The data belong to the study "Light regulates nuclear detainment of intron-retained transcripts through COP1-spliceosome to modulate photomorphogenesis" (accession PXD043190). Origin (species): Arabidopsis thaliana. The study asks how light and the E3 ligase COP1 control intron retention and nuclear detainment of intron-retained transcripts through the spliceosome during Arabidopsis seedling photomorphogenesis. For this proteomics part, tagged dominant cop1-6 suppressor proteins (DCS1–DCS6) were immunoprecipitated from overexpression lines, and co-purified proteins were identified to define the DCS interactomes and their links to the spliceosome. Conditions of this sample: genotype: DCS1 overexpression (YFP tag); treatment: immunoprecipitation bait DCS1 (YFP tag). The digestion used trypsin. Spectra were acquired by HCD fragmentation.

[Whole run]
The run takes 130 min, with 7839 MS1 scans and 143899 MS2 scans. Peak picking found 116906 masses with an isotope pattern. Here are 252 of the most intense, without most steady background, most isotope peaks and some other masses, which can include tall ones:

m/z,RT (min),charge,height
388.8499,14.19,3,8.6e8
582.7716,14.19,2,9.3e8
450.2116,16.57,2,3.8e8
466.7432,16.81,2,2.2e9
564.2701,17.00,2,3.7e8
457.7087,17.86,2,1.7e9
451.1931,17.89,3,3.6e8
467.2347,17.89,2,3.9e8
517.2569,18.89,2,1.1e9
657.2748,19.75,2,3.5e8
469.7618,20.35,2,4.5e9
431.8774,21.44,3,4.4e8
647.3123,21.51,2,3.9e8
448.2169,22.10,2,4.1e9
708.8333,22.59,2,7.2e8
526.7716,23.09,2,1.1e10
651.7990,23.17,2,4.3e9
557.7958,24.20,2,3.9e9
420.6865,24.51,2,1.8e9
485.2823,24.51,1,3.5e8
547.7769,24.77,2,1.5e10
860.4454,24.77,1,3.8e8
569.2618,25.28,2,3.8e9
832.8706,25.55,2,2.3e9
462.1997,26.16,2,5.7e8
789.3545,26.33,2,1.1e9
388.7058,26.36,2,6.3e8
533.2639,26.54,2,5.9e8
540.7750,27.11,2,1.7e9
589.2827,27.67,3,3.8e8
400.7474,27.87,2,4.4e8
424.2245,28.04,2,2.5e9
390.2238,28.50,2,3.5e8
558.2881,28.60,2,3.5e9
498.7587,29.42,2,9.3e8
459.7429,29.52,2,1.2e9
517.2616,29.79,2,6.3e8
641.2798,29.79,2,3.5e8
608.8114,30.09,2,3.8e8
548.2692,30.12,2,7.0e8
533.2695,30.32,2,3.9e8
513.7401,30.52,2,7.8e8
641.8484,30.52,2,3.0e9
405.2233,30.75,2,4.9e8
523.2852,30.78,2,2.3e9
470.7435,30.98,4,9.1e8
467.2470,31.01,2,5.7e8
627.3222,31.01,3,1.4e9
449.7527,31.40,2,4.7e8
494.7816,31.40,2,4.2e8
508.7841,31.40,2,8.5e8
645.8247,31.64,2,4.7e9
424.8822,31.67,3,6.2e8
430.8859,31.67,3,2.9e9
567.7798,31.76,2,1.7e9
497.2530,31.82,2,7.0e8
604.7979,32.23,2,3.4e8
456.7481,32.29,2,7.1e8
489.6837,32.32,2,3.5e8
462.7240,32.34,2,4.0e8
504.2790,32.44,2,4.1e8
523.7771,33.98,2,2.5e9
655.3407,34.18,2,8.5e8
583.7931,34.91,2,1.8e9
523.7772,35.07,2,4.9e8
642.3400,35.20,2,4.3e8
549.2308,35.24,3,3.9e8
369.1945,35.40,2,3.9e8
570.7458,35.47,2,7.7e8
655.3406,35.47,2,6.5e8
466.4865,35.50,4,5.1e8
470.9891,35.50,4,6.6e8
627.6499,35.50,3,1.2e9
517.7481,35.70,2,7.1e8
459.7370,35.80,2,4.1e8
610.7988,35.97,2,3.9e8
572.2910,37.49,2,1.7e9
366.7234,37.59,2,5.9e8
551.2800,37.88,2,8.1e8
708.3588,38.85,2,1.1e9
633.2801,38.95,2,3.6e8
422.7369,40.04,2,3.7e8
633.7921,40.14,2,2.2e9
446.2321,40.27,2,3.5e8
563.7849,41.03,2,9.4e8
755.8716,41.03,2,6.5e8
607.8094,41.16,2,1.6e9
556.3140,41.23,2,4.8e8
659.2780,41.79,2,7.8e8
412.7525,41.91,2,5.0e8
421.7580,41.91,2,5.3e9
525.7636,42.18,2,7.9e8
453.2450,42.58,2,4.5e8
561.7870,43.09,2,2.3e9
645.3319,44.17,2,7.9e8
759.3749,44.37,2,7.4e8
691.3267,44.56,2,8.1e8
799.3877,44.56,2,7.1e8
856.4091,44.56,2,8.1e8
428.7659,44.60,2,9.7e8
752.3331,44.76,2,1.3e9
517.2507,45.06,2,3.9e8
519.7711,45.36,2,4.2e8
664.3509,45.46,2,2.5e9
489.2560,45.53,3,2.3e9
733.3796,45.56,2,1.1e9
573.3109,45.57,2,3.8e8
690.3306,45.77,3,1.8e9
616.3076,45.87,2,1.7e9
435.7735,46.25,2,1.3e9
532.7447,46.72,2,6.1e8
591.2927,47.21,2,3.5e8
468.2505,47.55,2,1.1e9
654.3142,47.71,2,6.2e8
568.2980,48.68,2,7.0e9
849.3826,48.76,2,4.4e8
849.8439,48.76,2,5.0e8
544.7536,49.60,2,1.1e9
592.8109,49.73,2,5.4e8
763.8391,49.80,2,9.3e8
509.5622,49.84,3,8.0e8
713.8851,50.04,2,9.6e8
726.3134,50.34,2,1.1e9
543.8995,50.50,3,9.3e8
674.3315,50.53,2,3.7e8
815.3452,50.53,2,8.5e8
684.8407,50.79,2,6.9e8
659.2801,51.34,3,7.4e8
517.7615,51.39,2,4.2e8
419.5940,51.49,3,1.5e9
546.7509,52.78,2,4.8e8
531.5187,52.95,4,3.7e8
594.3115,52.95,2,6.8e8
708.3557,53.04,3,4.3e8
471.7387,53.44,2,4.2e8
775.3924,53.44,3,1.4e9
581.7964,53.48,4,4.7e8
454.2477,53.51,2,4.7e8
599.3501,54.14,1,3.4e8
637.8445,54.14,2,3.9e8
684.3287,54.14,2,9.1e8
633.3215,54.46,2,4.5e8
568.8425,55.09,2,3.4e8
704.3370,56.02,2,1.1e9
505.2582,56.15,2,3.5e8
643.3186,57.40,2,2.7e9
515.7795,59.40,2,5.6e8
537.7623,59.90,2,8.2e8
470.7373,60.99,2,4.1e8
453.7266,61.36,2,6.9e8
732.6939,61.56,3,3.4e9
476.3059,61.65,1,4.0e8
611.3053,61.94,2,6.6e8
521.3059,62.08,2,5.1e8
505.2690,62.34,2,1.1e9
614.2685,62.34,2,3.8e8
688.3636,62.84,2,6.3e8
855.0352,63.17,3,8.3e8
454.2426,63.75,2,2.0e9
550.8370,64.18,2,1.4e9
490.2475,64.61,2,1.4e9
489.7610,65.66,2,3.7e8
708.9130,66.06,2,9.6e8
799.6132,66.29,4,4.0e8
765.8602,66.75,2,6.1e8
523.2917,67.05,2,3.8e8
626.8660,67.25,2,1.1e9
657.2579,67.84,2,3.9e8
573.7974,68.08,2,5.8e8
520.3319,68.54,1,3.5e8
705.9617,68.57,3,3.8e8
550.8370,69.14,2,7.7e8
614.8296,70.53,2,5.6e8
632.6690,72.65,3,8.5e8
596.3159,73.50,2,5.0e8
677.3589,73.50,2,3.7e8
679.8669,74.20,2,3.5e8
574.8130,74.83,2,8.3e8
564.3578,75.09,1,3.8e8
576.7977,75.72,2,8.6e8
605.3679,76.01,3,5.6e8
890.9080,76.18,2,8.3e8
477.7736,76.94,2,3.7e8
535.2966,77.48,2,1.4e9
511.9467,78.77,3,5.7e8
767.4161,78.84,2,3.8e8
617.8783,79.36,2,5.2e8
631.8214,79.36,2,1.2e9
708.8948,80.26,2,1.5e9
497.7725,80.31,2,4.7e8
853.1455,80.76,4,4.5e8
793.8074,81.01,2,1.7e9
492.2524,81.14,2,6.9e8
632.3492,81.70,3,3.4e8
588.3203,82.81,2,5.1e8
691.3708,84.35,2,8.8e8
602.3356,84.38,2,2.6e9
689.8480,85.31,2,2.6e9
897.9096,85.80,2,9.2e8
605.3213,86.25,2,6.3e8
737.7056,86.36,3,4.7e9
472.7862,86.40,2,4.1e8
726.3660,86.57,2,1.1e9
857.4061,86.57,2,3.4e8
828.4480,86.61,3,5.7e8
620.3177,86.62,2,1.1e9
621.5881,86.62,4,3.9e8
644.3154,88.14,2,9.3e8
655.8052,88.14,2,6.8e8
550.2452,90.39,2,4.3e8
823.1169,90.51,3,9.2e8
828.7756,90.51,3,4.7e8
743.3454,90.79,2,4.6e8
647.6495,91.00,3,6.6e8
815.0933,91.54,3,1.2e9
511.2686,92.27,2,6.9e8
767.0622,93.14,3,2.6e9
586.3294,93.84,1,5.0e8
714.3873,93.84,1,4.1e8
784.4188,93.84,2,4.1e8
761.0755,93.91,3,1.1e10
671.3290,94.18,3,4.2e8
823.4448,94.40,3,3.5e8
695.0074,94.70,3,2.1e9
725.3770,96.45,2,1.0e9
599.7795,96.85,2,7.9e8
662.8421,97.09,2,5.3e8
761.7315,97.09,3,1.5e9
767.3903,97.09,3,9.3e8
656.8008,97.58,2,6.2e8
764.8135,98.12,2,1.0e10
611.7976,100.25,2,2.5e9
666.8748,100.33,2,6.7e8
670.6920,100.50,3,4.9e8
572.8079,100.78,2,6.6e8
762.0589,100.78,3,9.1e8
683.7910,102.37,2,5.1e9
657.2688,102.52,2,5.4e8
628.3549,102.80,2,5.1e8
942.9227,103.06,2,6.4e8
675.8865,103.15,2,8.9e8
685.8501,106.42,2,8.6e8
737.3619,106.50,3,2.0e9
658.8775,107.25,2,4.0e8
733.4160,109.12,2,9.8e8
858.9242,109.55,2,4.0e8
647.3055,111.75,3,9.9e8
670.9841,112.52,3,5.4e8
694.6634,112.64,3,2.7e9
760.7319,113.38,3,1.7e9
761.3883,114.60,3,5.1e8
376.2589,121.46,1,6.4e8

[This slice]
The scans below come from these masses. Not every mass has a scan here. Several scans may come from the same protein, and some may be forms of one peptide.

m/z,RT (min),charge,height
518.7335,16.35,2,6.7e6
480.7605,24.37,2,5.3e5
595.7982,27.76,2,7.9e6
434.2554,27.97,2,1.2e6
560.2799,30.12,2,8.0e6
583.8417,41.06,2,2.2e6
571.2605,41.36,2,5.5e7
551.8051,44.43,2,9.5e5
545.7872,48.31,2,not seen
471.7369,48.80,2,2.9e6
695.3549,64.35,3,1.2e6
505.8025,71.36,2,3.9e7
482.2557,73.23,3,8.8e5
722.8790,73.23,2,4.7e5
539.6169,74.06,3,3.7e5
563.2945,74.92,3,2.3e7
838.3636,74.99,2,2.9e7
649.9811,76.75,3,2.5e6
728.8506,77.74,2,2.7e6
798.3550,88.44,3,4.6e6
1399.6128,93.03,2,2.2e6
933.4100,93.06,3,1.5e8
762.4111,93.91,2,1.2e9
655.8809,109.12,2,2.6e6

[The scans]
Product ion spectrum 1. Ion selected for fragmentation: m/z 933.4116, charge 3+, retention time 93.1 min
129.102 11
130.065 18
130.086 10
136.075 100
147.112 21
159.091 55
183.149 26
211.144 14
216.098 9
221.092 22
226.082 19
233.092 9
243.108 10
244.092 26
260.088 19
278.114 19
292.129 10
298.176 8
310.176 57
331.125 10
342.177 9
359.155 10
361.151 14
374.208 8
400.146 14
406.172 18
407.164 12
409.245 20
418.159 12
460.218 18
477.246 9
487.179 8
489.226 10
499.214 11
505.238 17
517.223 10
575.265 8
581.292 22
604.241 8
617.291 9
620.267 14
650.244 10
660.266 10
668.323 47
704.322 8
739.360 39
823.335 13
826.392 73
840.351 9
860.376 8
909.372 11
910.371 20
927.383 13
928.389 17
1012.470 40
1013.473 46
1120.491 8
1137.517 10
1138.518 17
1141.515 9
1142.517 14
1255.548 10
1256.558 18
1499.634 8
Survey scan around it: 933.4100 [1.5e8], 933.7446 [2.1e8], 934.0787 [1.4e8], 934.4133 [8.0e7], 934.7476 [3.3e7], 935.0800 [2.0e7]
Match: YGANVDGYSPIYNENEWSASGDVYK (very high)
Source protein: Photosystem II 10 kDa polypeptide, chloroplastic (PSBR, P27202)
Annotated peaks:
- 129.102: y1-H2O+
- 130.086: y1-NH3+
- 136.075: imm(Y)
- 147.112: y1+
- 159.091: imm(W)
- 183.149: int(PI-CO)
- 211.144: int(PI)
- 216.098: int(ASG)
- 221.092: b2+
- 226.082: int(NE-H2O)
- 243.108: int(GAN)
- 244.092: int(NE)
- 260.088: int(SGD)
- 278.114: int(YN)
- 292.129: b3+
- 298.176: int(SPI)
- 310.176: y2+
- 331.125: int(ASGD)
- 342.177: int(GANV)
- 359.155: int(SGDV)
- 374.208: int(PIY)
- 406.172: b4+
- 409.245: y3+
- 477.246: a5+
- 487.179: int(NENE)
- 505.238: b5+
- 581.292: y5+
- 617.291: int(PIYNE)
- 620.267: b6+
- 660.266: b7-NH3+
- 668.323: y6+
- 739.360: y7+
- 826.392: y8+
- 840.351: b8+
- 909.372: b9-H2O+
- 927.383: b9+
- 1012.470: y9+
- 1013.473: y9+ M+1
- 1120.491: b11-NH3+
- 1137.517: b11+
- 1141.515: y10+
- 1255.548: y11+

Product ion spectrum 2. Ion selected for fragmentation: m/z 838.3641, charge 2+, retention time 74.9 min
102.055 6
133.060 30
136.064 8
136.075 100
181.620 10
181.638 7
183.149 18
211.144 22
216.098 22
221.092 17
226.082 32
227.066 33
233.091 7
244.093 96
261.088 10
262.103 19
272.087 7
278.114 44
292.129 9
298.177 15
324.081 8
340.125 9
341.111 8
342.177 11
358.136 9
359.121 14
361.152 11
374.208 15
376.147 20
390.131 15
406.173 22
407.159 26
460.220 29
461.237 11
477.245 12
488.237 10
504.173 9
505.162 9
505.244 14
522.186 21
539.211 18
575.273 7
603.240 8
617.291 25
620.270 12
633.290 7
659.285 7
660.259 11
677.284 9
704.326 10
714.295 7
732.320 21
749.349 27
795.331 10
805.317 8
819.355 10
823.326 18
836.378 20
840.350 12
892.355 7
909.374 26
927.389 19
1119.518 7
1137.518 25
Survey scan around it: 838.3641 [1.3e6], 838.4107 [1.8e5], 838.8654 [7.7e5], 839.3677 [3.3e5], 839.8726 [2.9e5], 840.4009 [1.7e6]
Against scan 1, this peptide measures about 1122.50 Da lighter. Shared peaks include scan 1's b2+, b3+, b4+, b5+, b6+, b8+, b9+ and b11+.
Match: YGANVDGYSPIYNEN (very high)
Source protein: Photosystem II 10 kDa polypeptide, chloroplastic (PSBR, P27202)
Annotated peaks:
- 102.055: imm(E)
- 133.060: y1+
- 136.075: imm(Y)
- 183.149: int(PI-CO)
- 211.144: int(PI)
- 221.092: b2+
- 244.093: y2-H2O+
- 262.103: y2+
- 278.114: int(YN)
- 292.129: b3+
- 298.177: int(SPI)
- 342.177: int(GANV)
- 358.136: y3-H2O+
- 359.121: y3-NH3+
- 374.208: int(PIY)
- 376.147: y3+
- 406.173: b4+
- 407.159: int(YNE)
- 461.237: int(YSPI)
- 477.245: a5+
- 505.244: b5+
- 522.186: y4-NH3+
- 539.211: y4+
- 603.240: b6-NH3+
- 617.291: int(PIYNE)
- 620.270: b6+
- 659.285: b7-H2O+
- 660.259: b7-NH3+
- 677.284: b7+
- 732.320: y6-NH3+
- 749.349: y6+
- 819.355: y7-NH3+
- 823.326: b8-NH3+
- 836.378: y7+
- 840.350: b8+
- 909.374: b9-H2O+
- 927.389: b9+
- 1119.518: b11-H2O+
- 1137.518: b11+

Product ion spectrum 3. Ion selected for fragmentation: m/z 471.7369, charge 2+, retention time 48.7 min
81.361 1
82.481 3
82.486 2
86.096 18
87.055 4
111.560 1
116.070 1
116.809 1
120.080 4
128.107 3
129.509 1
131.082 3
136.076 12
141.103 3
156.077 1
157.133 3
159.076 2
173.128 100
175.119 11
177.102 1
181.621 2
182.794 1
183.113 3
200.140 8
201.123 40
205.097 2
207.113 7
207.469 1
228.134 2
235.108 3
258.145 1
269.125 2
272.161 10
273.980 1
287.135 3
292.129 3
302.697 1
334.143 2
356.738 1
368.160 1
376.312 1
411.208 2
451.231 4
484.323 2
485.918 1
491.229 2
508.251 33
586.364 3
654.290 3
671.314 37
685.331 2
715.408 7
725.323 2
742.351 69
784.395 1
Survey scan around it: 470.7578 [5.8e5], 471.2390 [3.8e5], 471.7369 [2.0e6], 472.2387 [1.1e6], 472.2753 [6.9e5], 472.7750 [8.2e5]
Match: SLAYGFER (very high)
Source protein: Heat shock 70 kDa protein 7, chloroplastic (HSP70-7, Q9LTX9)
Annotated peaks:
- 86.096: imm(L/I)
- 120.080: imm(F)
- 136.076: imm(Y)
- 173.128: a2+
- 175.119: y1+
- 177.102: int(GF-CO)
- 183.113: b2-H2O+
- 201.123: b2+
- 205.097: int(GF)
- 207.113: int(AY-CO)
- 235.108: int(AY)
- 272.161: b3+
- 287.135: y2-NH3+
- 292.129: int(AYG)
- 368.160: int(YGF)
- 451.231: y3+
- 491.229: y4-NH3+
- 508.251: y4+
- 654.290: y5-NH3+
- 671.314: y5+
- 725.323: y6-NH3+
- 742.351: y6+

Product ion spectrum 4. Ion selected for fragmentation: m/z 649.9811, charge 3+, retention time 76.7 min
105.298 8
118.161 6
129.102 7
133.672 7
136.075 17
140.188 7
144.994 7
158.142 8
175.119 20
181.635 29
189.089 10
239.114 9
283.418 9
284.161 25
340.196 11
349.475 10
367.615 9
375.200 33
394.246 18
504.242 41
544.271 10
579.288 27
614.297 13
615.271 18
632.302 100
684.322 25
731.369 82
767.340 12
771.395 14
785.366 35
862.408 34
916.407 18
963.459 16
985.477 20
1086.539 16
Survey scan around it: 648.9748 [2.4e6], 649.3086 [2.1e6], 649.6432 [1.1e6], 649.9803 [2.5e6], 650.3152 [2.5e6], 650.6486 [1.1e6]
Match: STLPKDEVDTMVQEAER (very high)
Source protein: Heat shock 70 kDa protein 7, chloroplastic (HSP70-7, Q9LTX9)
Annotated peaks:
- 175.119: y1+
- 189.089: b2+
- 284.161: b3-H2O+
- 375.200: y3+
- 504.242: y4+
- 614.297: y5-H2O+
- 615.271: y5-NH3+
- 632.302: y5+
- 684.322: int(PKDEVD)
- 731.369: y6+
- 771.395: b7+
- 862.408: y7+
- 963.459: y8+
- 985.477: b9+
- 1086.539: b10+

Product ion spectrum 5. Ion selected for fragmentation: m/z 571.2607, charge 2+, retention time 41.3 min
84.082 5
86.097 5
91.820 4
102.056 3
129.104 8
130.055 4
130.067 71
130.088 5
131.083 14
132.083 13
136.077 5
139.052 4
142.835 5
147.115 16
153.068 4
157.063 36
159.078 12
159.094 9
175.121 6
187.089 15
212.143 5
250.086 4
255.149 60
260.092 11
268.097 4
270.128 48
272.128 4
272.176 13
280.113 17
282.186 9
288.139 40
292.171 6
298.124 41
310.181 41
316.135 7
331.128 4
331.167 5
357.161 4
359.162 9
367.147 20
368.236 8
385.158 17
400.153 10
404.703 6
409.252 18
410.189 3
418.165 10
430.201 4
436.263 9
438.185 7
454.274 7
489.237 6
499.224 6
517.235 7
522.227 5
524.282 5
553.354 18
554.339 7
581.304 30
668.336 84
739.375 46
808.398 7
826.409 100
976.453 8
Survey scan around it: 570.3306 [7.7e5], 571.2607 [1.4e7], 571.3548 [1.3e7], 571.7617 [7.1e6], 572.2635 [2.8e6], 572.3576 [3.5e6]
Relative to scan 1, this peptide measures about 1656.71 Da lighter. Shared peaks include that scan's y1+, y2+, y3+, y5+, y6+, y7+ and y8+.
Match: EWSASGDVYK (very high)
Source protein: Photosystem II 10 kDa polypeptide, chloroplastic (PSBR, P27202)
Annotated peaks:
- 84.082: imm(K-NH3)
- 102.056: a1+
- 129.104: y1-H2O+
- 130.088: y1-NH3+
- 131.083: int(SA-CO)
- 136.077: imm(Y)
- 147.115: y1+
- 159.078: int(SA)
- 159.094: imm(W)
- 260.092: int(SGD)
- 272.128: int(GDV)
- 288.139: a2+
- 292.171: y2-H2O+
- 298.124: b2-H2O+
- 310.181: y2+
- 316.135: b2+
- 331.128: int(ASGD)
- 359.162: int(SGDV)
- 385.158: b3-H2O+
- 404.703: y8-H2O++
- 409.252: y3+
- 524.282: y4+
- 581.304: y5+
- 668.336: y6+
- 739.375: y7+
- 808.398: y8-H2O+
- 826.409: y8+

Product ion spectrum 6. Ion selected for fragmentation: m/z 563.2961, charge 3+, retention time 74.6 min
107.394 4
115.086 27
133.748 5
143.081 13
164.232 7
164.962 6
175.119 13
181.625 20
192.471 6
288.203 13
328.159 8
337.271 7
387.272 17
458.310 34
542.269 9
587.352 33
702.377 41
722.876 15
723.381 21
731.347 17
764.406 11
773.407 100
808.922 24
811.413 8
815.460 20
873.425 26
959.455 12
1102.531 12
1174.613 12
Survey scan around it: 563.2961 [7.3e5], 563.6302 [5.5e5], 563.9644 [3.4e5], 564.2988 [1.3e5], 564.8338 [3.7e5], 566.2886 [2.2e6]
Match: AATNRPFDLDEAVIR (very high)
Source protein: AAA+ ATPase domain-containing protein (At4g02480, A0A178UYB6)
Annotated peaks:
- 115.086: a2+
- 143.081: b2+
- 175.119: y1+
- 288.203: y2+
- 387.272: y3+
- 458.310: y4+
- 542.269: b10-H2O++
- 587.352: y5+
- 702.377: y6+
- 722.876: y12++
- 723.381: y12++ M+1
- 764.406: y13-H2O++
- 773.407: y13++
- 808.922: y14++
- 815.460: y7+
- 873.425: b8+
- 1174.613: y10+

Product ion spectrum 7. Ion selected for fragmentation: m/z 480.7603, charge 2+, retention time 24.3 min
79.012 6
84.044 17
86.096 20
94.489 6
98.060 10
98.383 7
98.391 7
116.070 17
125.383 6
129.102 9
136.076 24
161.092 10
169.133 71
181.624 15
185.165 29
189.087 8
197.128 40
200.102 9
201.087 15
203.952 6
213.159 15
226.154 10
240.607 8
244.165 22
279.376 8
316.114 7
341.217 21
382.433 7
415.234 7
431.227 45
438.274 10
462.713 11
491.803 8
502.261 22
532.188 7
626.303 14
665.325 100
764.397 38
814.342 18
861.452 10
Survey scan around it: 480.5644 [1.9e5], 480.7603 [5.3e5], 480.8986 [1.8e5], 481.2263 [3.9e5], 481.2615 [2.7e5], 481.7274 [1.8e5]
Match: VPVYSGNPK (very high)
Source protein: DUF21 domain-containing protein At4g14240 (CBSDUF1, Q67XQ0)
Annotated peaks:
- 129.102: y1-H2O+
- 136.076: imm(Y)
- 169.133: a2+
- 197.128: b2+
- 226.154: y2-H2O+
- 244.165: y2+
- 415.234: y4+
- 431.227: y8++
- 502.261: y5+
- 665.325: y6+
- 764.397: y7+
- 861.452: y8+

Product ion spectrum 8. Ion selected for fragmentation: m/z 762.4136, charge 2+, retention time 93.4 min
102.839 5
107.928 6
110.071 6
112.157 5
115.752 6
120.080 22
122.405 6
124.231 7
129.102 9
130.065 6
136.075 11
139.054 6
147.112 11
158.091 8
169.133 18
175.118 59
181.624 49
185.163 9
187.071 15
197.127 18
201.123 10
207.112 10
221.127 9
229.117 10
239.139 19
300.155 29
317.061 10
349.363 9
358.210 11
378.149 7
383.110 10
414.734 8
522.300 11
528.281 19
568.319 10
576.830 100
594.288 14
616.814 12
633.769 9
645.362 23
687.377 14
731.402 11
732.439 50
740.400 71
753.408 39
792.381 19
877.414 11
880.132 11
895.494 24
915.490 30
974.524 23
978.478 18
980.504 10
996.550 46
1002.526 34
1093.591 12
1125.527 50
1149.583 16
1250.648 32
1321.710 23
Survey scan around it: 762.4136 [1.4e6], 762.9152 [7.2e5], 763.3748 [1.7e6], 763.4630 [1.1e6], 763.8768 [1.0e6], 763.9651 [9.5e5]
Match: [Acetyl]-TIDRTYPIFTVR (very high)
Source protein: Cytochrome b559 subunit beta (psbF, P62095)
Annotated peaks:
- 120.080: imm(F)
- 136.075: imm(Y)
- 158.091: y1-NH3+
- 175.118: y1+
- 201.123: int(TV)
- 229.117: int(ID)
- 239.139: b2-H2O+
- 358.210: y3-NH3+
- 522.300: y4+
- 528.281: b4+
- 568.319: y9-NH3++
- 576.830: y9++
- 616.814: b10-H2O++
- 732.439: y6+
- 753.408: precursor-H2O++
- 792.381: b6+
- 895.494: y7+
- 974.524: a8+
- 996.550: y8+
- 1002.526: b8+
- 1149.583: b9+
- 1250.648: b10+

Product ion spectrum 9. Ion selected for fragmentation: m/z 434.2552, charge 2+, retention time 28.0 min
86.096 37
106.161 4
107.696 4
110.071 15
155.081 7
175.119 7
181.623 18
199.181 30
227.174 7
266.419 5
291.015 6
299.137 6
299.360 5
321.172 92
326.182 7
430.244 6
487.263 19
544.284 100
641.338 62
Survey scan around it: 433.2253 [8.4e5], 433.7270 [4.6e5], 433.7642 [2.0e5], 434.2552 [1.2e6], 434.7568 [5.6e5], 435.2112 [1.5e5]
Match: LLPGGSPAR (very high)
Source protein: AAA+ ATPase domain-containing protein (At4g02480, A0A178UYB6)
Annotated peaks:
- 86.096: imm(L/I)
- 155.081: int(PG)
- 175.119: y1+
- 199.181: a2+
- 227.174: b2+
- 299.137: int(PGGS)
- 321.172: y7++
- 326.182: y3-NH3+
- 430.244: y4+
- 487.263: y5+
- 544.284: y6+
- 641.338: y7+

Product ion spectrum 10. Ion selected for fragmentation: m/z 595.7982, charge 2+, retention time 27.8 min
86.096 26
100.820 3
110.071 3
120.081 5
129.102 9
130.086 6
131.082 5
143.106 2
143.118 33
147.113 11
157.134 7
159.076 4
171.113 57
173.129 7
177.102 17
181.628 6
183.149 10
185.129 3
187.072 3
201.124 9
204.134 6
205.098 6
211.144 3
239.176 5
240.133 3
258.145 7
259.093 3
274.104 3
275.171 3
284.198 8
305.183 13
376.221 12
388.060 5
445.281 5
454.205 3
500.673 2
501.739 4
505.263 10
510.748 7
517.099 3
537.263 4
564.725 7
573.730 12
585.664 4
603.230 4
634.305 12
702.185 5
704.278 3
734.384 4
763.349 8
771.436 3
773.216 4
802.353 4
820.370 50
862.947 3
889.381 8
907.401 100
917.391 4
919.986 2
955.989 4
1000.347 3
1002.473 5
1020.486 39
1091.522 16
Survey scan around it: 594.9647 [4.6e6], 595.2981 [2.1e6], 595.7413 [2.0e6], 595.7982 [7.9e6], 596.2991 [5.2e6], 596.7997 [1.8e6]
Match: VALSGEEEATGK (very high)
Source protein: Endoglucanase 25 (KOR, Q38890)
Annotated peaks:
- 86.096: imm(L/I)
- 129.102: y1-H2O+
- 130.086: y1-NH3+
- 131.082: int(TG-CO)
- 143.118: a2+
- 147.113: y1+
- 157.134: int(AL-CO)
- 159.076: int(TG)
- 171.113: b2+
- 173.129: int(LS-CO)
- 185.129: int(AL)
- 187.072: int(GE)
- 201.124: int(LS)
- 204.134: y2+
- 240.133: int(LSG-H2O)
- 258.145: int(LSG)
- 259.093: int(EE)
- 274.104: int(SGE)
- 284.198: b3+
- 305.183: y3+
- 376.221: y4+
- 454.205: y9++
- 501.739: y10-H2O++
- 505.263: y5+
- 510.748: y10++
- 537.263: y11-H2O++
- 634.305: y6+
- 763.349: y7+
- 802.353: y8-H2O+
- 820.370: y8+
- 907.401: y9+
- 1002.473: y10-H2O+
- 1020.486: y10+
- 1091.522: y11+

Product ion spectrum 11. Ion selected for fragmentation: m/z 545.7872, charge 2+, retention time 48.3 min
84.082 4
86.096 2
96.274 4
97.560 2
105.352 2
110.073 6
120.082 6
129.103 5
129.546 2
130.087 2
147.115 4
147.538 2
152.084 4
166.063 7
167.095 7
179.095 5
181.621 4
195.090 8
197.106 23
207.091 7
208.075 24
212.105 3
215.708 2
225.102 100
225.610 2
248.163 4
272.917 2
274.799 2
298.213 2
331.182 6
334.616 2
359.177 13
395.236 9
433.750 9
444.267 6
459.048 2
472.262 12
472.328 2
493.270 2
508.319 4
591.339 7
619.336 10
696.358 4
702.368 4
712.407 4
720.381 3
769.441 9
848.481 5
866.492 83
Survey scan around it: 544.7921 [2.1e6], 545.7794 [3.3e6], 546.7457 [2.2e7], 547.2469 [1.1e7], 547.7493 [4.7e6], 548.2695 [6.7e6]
Match: SHPGGFLFTK (very high)
Source protein: AAA+ ATPase domain-containing protein (At4g02480, A0A178UYB6)
Annotated peaks:
- 84.082: imm(K-NH3)
- 86.096: imm(L/I)
- 110.073: imm(H)
- 120.082: imm(F)
- 129.103: y1-H2O+
- 130.087: y1-NH3+
- 147.115: y1+
- 197.106: a2+
- 207.091: b2-H2O+
- 212.105: int(PGG)
- 225.102: b2+
- 248.163: y2+
- 359.177: int(PGGF)
- 395.236: y3+
- 433.750: y8++
- 472.262: int(PGGFL)
- 493.270: y9-H2O++
- 508.319: y4+
- 619.336: int(PGGFLF)
- 696.358: b7+
- 712.407: y6+
- 769.441: y7+
- 848.481: y8-H2O+
- 866.492: y8+

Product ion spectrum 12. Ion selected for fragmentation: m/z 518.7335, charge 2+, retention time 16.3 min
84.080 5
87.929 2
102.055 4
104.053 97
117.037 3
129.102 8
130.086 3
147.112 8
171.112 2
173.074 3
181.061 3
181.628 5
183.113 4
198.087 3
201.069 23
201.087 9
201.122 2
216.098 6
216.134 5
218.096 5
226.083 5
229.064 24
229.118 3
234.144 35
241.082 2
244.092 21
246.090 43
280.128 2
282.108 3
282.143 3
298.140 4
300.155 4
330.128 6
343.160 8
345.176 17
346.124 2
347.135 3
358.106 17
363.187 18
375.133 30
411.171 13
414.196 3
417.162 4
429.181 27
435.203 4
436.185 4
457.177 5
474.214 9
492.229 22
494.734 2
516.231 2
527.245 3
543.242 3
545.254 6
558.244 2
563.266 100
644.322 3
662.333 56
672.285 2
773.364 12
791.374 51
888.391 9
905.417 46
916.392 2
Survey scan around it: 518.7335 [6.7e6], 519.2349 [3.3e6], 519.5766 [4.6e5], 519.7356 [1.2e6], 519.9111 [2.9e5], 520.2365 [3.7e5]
Match: MNEVAEESK (very high)
Source protein: Heat shock 70 kDa protein 7, chloroplastic (HSP70-7, Q9LTX9)
Annotated peaks:
- 84.080: imm(K-NH3)
- 102.055: imm(E)
- 104.053: imm(M)
- 129.102: y1-H2O+
- 130.086: y1-NH3+
- 147.112: y1+
- 171.112: int(VA)
- 201.087: int(AE)
- 201.122: int(EV-CO)
- 216.098: int(NE-CO)
- 216.134: y2-H2O+
- 218.096: a2+
- 226.083: int(NE-H2O)
- 229.064: b2-NH3+
- 229.118: int(EV)
- 234.144: y2+
- 244.092: int(NE)
- 246.090: b2+
- 282.143: int(EVA-H2O)
- 300.155: int(EVA)
- 330.128: int(AEE)
- 343.160: int(NEV)
- 345.176: y3-H2O+
- 346.124: int(EES)
- 347.135: a3+
- 358.106: b3-NH3+
- 363.187: y3+
- 375.133: b3+
- 414.196: int(NEVA)
- 417.162: int(AEES)
- 457.177: b4-NH3+
- 474.214: y4-H2O+
- 492.229: y4+
- 545.254: y5-H2O+
- 563.266: y5+
- 644.322: y6-H2O+
- 662.333: y6+
- 773.364: y7-H2O+
- 791.374: y7+
- 888.391: y8-NH3+
- 905.417: y8+

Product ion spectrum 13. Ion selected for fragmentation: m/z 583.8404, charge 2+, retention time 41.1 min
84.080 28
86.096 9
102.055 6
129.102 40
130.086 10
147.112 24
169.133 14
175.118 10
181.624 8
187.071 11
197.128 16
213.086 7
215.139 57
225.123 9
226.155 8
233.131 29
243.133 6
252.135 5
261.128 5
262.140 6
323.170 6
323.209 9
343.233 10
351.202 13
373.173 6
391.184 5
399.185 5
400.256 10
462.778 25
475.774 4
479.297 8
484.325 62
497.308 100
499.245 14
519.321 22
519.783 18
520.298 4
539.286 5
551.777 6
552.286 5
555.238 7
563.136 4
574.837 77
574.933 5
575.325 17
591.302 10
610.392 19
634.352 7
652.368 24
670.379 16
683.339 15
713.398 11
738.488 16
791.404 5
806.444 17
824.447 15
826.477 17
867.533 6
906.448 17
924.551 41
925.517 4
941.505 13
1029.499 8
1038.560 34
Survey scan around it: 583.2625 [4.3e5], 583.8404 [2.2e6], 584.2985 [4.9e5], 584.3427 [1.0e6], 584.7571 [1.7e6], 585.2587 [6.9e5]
Match: ELGEKIPGPVK (very high)
Source protein: Heat shock 70 kDa protein 7, chloroplastic (HSP70-7, Q9LTX9)
Annotated peaks:
- 84.080: imm(K-NH3)
- 86.096: imm(L/I)
- 102.055: a1+
- 129.102: y1-H2O+
- 130.086: y1-NH3+
- 147.112: y1+
- 169.133: int(PV-CO)
- 187.071: int(GE)
- 197.128: int(PV)
- 215.139: a2+
- 225.123: b2-H2O+
- 243.133: b2+
- 252.135: int(PGP)
- 343.233: y3+
- 351.202: int(PGPV)
- 400.256: y4+
- 462.778: y9++
- 497.308: y5+
- 519.321: y10++
- 539.286: b5-H2O+
- 574.837: precursor-H2O++
- 575.325: precursor-NH3++
- 610.392: y6+
- 652.368: b6-H2O+
- 670.379: b6+
- 738.488: y7+
- 806.444: b8-H2O+
- 824.447: b8+
- 867.533: y8+
- 924.551: y9+
Another precursor seems to contribute: KPDLNDPVLR, 2+, precursor 583.83. Ions: y1+ 175.118, b2+ 226.155, y4+ 484.325, b6+ 683.339, y6+ 713.398, y7+ 826.477, y8+ 941.505, y9+ 1038.560

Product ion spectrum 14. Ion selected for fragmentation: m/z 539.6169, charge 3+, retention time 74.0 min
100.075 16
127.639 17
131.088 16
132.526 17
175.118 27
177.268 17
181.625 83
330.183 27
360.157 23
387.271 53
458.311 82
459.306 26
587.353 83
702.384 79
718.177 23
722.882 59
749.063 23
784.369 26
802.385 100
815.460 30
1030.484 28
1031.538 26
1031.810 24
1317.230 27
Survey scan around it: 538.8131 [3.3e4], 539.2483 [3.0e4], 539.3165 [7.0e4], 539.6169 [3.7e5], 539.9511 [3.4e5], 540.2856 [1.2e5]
Compared with scan 6, this peptide measures about 71.04 Da lighter. Recurring here: scan 6's y1+, y3+, y4+, y5+, y6+, y7+ and y12++. Moved by the same mass: scan 6's b8+ to 802.385 (b7+ here).
Match: ATNRPFDLDEAVIR (very high)
Source protein: AAA+ ATPase domain-containing protein (At4g02480, A0A178UYB6)
Annotated peaks:
- 175.118: y1+
- 360.157: int(PFD)
- 387.271: y3+
- 458.311: y4+
- 587.353: y5+
- 702.384: y6+
- 722.882: y12++
- 784.369: b7-H2O+
- 802.385: b7+
- 815.460: y7+
- 1030.484: b9+

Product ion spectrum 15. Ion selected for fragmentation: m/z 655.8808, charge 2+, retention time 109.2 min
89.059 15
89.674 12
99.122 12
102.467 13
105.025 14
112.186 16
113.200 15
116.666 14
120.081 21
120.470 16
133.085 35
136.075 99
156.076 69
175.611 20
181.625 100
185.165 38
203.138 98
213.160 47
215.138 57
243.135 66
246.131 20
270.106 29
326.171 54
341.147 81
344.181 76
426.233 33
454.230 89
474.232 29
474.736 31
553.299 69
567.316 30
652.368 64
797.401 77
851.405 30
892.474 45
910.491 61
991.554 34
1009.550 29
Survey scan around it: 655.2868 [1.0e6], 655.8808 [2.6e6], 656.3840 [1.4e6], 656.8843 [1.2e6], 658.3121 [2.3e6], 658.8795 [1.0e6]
Match: LETLPENIVVIA (very high)
Source protein: AAA+ ATPase domain-containing protein (At4g02480, A0A178UYB6)
Annotated peaks:
- 203.138: y2+
- 215.138: a2+
- 243.135: b2+
- 326.171: b3-H2O+
- 341.147: int(PEN)
- 344.181: b3+
- 454.230: int(LPEN)
- 553.299: int(PENIV)
- 652.368: int(PENIVV)
- 797.401: b7+
- 892.474: b8-H2O+
- 910.491: b8+
- 991.554: b9-H2O+
- 1009.550: b9+

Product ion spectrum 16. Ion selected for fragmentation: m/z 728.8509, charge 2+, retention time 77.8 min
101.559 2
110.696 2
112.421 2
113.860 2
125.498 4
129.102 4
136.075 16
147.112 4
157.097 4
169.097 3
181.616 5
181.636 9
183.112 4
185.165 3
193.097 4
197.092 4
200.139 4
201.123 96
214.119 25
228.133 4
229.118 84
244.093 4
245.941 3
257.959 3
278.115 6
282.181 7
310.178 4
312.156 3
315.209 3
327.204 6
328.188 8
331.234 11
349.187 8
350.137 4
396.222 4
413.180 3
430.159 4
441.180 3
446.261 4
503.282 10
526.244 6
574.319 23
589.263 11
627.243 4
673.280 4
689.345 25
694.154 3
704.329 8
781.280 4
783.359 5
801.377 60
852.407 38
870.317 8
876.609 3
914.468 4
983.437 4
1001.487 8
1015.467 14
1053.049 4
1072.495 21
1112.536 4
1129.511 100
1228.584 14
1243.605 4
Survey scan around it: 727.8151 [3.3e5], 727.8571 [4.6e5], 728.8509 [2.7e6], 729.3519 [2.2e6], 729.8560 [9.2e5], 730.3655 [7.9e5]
Match: DLVGGYYDAGDAIK (very high)
Source protein: Endoglucanase 25 (KOR, Q38890)
Annotated peaks:
- 129.102: y1-H2O+
- 136.075: imm(Y)
- 147.112: y1+
- 157.097: int(VG)
- 201.123: a2+
- 214.119: int(VGG)
- 229.118: b2+
- 244.093: int(DAG)
- 278.115: int(GGY)
- 310.178: b3-H2O+
- 327.204: int(LVGG)
- 328.188: b3+
- 331.234: y3+
- 350.137: int(YDA)
- 441.180: int(GGYY)
- 446.261: y4+
- 503.282: y5+
- 574.319: y6+
- 689.345: y7+
- 852.407: y8+
- 1015.467: y9+
- 1072.495: y10+
- 1129.511: y11+
- 1228.584: y12+

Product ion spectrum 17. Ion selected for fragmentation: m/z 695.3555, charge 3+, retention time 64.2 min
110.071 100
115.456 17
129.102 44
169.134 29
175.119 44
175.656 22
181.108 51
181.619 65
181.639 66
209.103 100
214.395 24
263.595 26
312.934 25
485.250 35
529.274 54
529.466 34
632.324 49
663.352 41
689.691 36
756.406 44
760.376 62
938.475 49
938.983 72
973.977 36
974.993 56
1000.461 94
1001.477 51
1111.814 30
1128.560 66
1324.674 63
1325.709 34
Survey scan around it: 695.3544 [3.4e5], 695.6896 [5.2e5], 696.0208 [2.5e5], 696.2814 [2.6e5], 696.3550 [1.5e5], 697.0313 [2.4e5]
Match: HAYIFQPVKDENLAAPDR (very high)
Source protein: AAA+ ATPase domain-containing protein (At4g02480, A0A178UYB6)
Annotated peaks:
- 110.071: imm(H)
- 175.119: y1+
- 181.108: a2+
- 209.103: b2+
- 485.250: b4+
- 529.274: y5+
- 632.324: b5+
- 689.691: precursor-NH3+++
- 756.406: y7+
- 760.376: b6+
- 938.475: y16++
- 938.983: y16++ M+1
- 1000.461: y9+
- 1128.560: y10+
- 1324.674: y12+

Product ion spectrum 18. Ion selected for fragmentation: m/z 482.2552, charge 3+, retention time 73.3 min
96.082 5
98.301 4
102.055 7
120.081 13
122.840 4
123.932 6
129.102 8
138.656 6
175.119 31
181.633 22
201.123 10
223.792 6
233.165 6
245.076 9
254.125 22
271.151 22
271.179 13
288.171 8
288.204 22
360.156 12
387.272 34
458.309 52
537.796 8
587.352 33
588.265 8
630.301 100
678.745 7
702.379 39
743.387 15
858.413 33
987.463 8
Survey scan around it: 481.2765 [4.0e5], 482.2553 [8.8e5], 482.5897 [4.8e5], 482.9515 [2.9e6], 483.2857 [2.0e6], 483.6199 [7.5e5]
Against scan 14, this peptide measures about 172.09 Da lighter. Shared peaks include that scan's y1+, y3+, y4+, y5+ and y6+. Shifted by that mass: scan 14's b7+ to 630.301 (b5+ here), b9+ to 858.413 (b7+ here).
Match: NRPFDLDEAVIR (very high)
Source protein: AAA+ ATPase domain-containing protein (At4g02480, A0A178UYB6)
Annotated peaks:
- 102.055: imm(E)
- 120.081: imm(F)
- 175.119: y1+
- 245.076: int(DE)
- 254.125: b2-NH3+
- 271.151: b2+
- 271.179: y2-NH3+
- 288.204: y2+
- 360.156: int(PFD)
- 387.272: y3+
- 458.309: y4+
- 587.352: y5+
- 588.265: int(PFDLD)
- 630.301: b5+
- 702.379: y6+
- 743.387: b6+
- 858.413: b7+
- 987.463: b8+

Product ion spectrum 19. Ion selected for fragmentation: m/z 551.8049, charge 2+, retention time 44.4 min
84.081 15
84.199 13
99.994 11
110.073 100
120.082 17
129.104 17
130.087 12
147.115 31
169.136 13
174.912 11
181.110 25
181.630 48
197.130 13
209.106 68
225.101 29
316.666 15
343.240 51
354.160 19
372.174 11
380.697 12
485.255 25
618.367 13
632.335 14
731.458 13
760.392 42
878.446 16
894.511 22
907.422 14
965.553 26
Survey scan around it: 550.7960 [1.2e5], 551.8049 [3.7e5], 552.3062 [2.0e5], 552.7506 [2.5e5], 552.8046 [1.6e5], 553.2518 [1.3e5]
Against scan 17, the neutral mass is about 981.45 Da lighter. Recurring here: that scan's b2+, b4+, b5+ and b6+. Moved by the same mass: that scan's y10+ to 147.115 (y1+ here).
Match: HAYIFQPVK (very high)
Source protein: AAA+ ATPase domain-containing protein (At4g02480, A0A178UYB6)
Annotated peaks:
- 84.081: imm(K-NH3)
- 110.073: imm(H)
- 120.082: imm(F)
- 129.104: y1-H2O+
- 130.087: y1-NH3+
- 147.115: y1+
- 169.136: int(PV-CO)
- 181.110: a2+
- 197.130: int(PV)
- 209.106: b2+
- 316.666: b5++
- 343.240: y3+
- 354.160: b3-H2O+
- 372.174: b6-NH3++
- 380.697: b6++
- 485.255: b4+
- 618.367: y5+
- 632.335: b5+
- 731.458: y6+
- 760.392: b6+
- 894.511: y7+
- 965.553: y8+

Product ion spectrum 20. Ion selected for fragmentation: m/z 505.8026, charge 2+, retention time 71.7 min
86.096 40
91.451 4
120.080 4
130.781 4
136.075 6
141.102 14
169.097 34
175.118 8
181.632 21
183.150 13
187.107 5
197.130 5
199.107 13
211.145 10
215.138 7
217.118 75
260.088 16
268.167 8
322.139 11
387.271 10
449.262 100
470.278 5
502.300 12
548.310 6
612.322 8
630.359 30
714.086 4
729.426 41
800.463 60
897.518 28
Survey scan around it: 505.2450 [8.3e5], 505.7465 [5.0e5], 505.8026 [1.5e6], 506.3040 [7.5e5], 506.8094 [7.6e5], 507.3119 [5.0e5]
Match: IPAVQDLVR (very high)
Source protein: Heat shock 70 kDa protein 7, chloroplastic (HSP70-7, Q9LTX9)
Annotated peaks:
- 86.096: imm(L/I)
- 141.102: int(PA-CO)
- 169.097: int(PA)
- 175.118: y1+
- 183.150: a2+
- 211.145: b2+
- 268.167: int(PAV)
- 387.271: y3+
- 449.262: y8++
- 502.300: y4+
- 630.359: y5+
- 729.426: y6+
- 800.463: y7+
- 897.518: y8+

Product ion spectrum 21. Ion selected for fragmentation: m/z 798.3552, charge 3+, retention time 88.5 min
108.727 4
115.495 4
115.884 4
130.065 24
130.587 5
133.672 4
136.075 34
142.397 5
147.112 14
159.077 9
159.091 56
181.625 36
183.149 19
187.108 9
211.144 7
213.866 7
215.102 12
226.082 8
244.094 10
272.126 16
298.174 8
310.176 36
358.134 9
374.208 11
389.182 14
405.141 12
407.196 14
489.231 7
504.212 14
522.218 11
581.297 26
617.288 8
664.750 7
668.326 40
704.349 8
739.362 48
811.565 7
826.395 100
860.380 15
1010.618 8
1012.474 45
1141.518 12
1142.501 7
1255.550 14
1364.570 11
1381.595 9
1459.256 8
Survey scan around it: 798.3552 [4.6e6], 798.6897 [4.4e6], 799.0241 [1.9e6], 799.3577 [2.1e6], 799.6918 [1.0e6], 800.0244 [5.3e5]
Against scan 1, the neutral mass is about 405.17 Da lighter. Recurring here: scan 1's y2+, y5+, y6+, y7+, y8+, y9+, y10+ and y11+. Shifted by that mass: that scan's b6+ to 215.102 (b2+ here), b9+ to 522.218 (b5+ here).
Match: VDGYSPIYNENEWSASGDVYK (very high)
Source protein: Photosystem II 10 kDa polypeptide, chloroplastic (PSBR, P27202)
Annotated peaks:
- 136.075: imm(Y)
- 147.112: y1+
- 159.077: int(SA)
- 159.091: imm(W)
- 183.149: int(PI-CO)
- 187.108: a2+
- 211.144: int(PI)
- 215.102: b2+
- 226.082: int(NE-H2O)
- 244.094: int(NE)
- 272.126: b3+
- 298.174: int(SPI)
- 310.176: y2+
- 358.134: int(NEN)
- 374.208: int(PIY)
- 504.212: b5-H2O+
- 522.218: b5+
- 581.297: y5+
- 668.326: y6+
- 739.362: y7+
- 826.395: y8+
- 1012.474: y9+
- 1141.518: y10+
- 1255.550: y11+
- 1364.570: b12-NH3+
- 1381.595: b12+

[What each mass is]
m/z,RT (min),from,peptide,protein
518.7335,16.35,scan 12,MNEVAEESK,HSP70-7
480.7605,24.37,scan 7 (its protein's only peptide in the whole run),VPVYSGNPK,CBSDUF1 (rests on one peptide)
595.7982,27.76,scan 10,VALSGEEEATGK,KOR
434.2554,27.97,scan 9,LLPGGSPAR,AAA+ ATPase domain-containing protein (A0A178UYB6)
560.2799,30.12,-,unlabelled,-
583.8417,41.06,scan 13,ELGEKIPGPVK,HSP70-7
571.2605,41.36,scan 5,EWSASGDVYK,PSBR
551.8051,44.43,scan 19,HAYIFQPVK,AAA+ ATPase domain-containing protein (A0A178UYB6)
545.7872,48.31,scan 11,SHPGGFLFTK,AAA+ ATPase domain-containing protein (A0A178UYB6)
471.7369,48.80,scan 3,SLAYGFER,HSP70-7
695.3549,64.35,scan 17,HAYIFQPVKDENLAAPDR,AAA+ ATPase domain-containing protein (A0A178UYB6)
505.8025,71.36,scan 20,IPAVQDLVR,HSP70-7
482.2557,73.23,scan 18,NRPFDLDEAVIR,AAA+ ATPase domain-containing protein (A0A178UYB6)
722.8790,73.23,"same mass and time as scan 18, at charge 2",NRPFDLDEAVIR,AAA+ ATPase domain-containing protein (A0A178UYB6)
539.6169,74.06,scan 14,ATNRPFDLDEAVIR,AAA+ ATPase domain-containing protein (A0A178UYB6)
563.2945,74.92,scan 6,AATNRPFDLDEAVIR,AAA+ ATPase domain-containing protein (A0A178UYB6)
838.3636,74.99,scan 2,YGANVDGYSPIYNEN,PSBR
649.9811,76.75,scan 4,STLPKDEVDTMVQEAER,HSP70-7
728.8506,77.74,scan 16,DLVGGYYDAGDAIK,KOR
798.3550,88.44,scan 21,VDGYSPIYNENEWSASGDVYK,PSBR
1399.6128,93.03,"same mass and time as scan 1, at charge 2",YGANVDGYSPIYNENEWSASGDVYK,PSBR
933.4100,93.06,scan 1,YGANVDGYSPIYNENEWSASGDVYK,PSBR
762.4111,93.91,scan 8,[Acetyl]-TIDRTYPIFTVR,psbF
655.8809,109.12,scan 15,LETLPENIVVIA,AAA+ ATPase domain-containing protein (A0A178UYB6)

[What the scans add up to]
- Scans 1, 2, 5 and 21: 4 peptides of Photosystem II 10 kDa polypeptide, chloroplastic (PSBR, P27202). These scans cover residues 84-108 of its 140 residues.
- Scans 3, 4, 12, 13 and 20: 5 peptides of Heat shock 70 kDa protein 7, chloroplastic (HSP70-7, Q9LTX9). These scans cover residues 153-161, 252-259, 417-425, 576-592 and 623-633 of its 718 residues.
- Scans 6, 9, 11, 14, 15, 17, 18 and 19: 8 peptides of AAA+ ATPase domain-containing protein (At4g02480, A0A178UYB6). These scans cover residues 239-256, 537-545, 745-756, 768-777 and 1108-1122 of its 1265 residues.
- Scans 10 and 16: 2 peptides of Endoglucanase 25 (KOR, Q38890). These scans cover residues 155-168 and 584-595 of its 621 residues.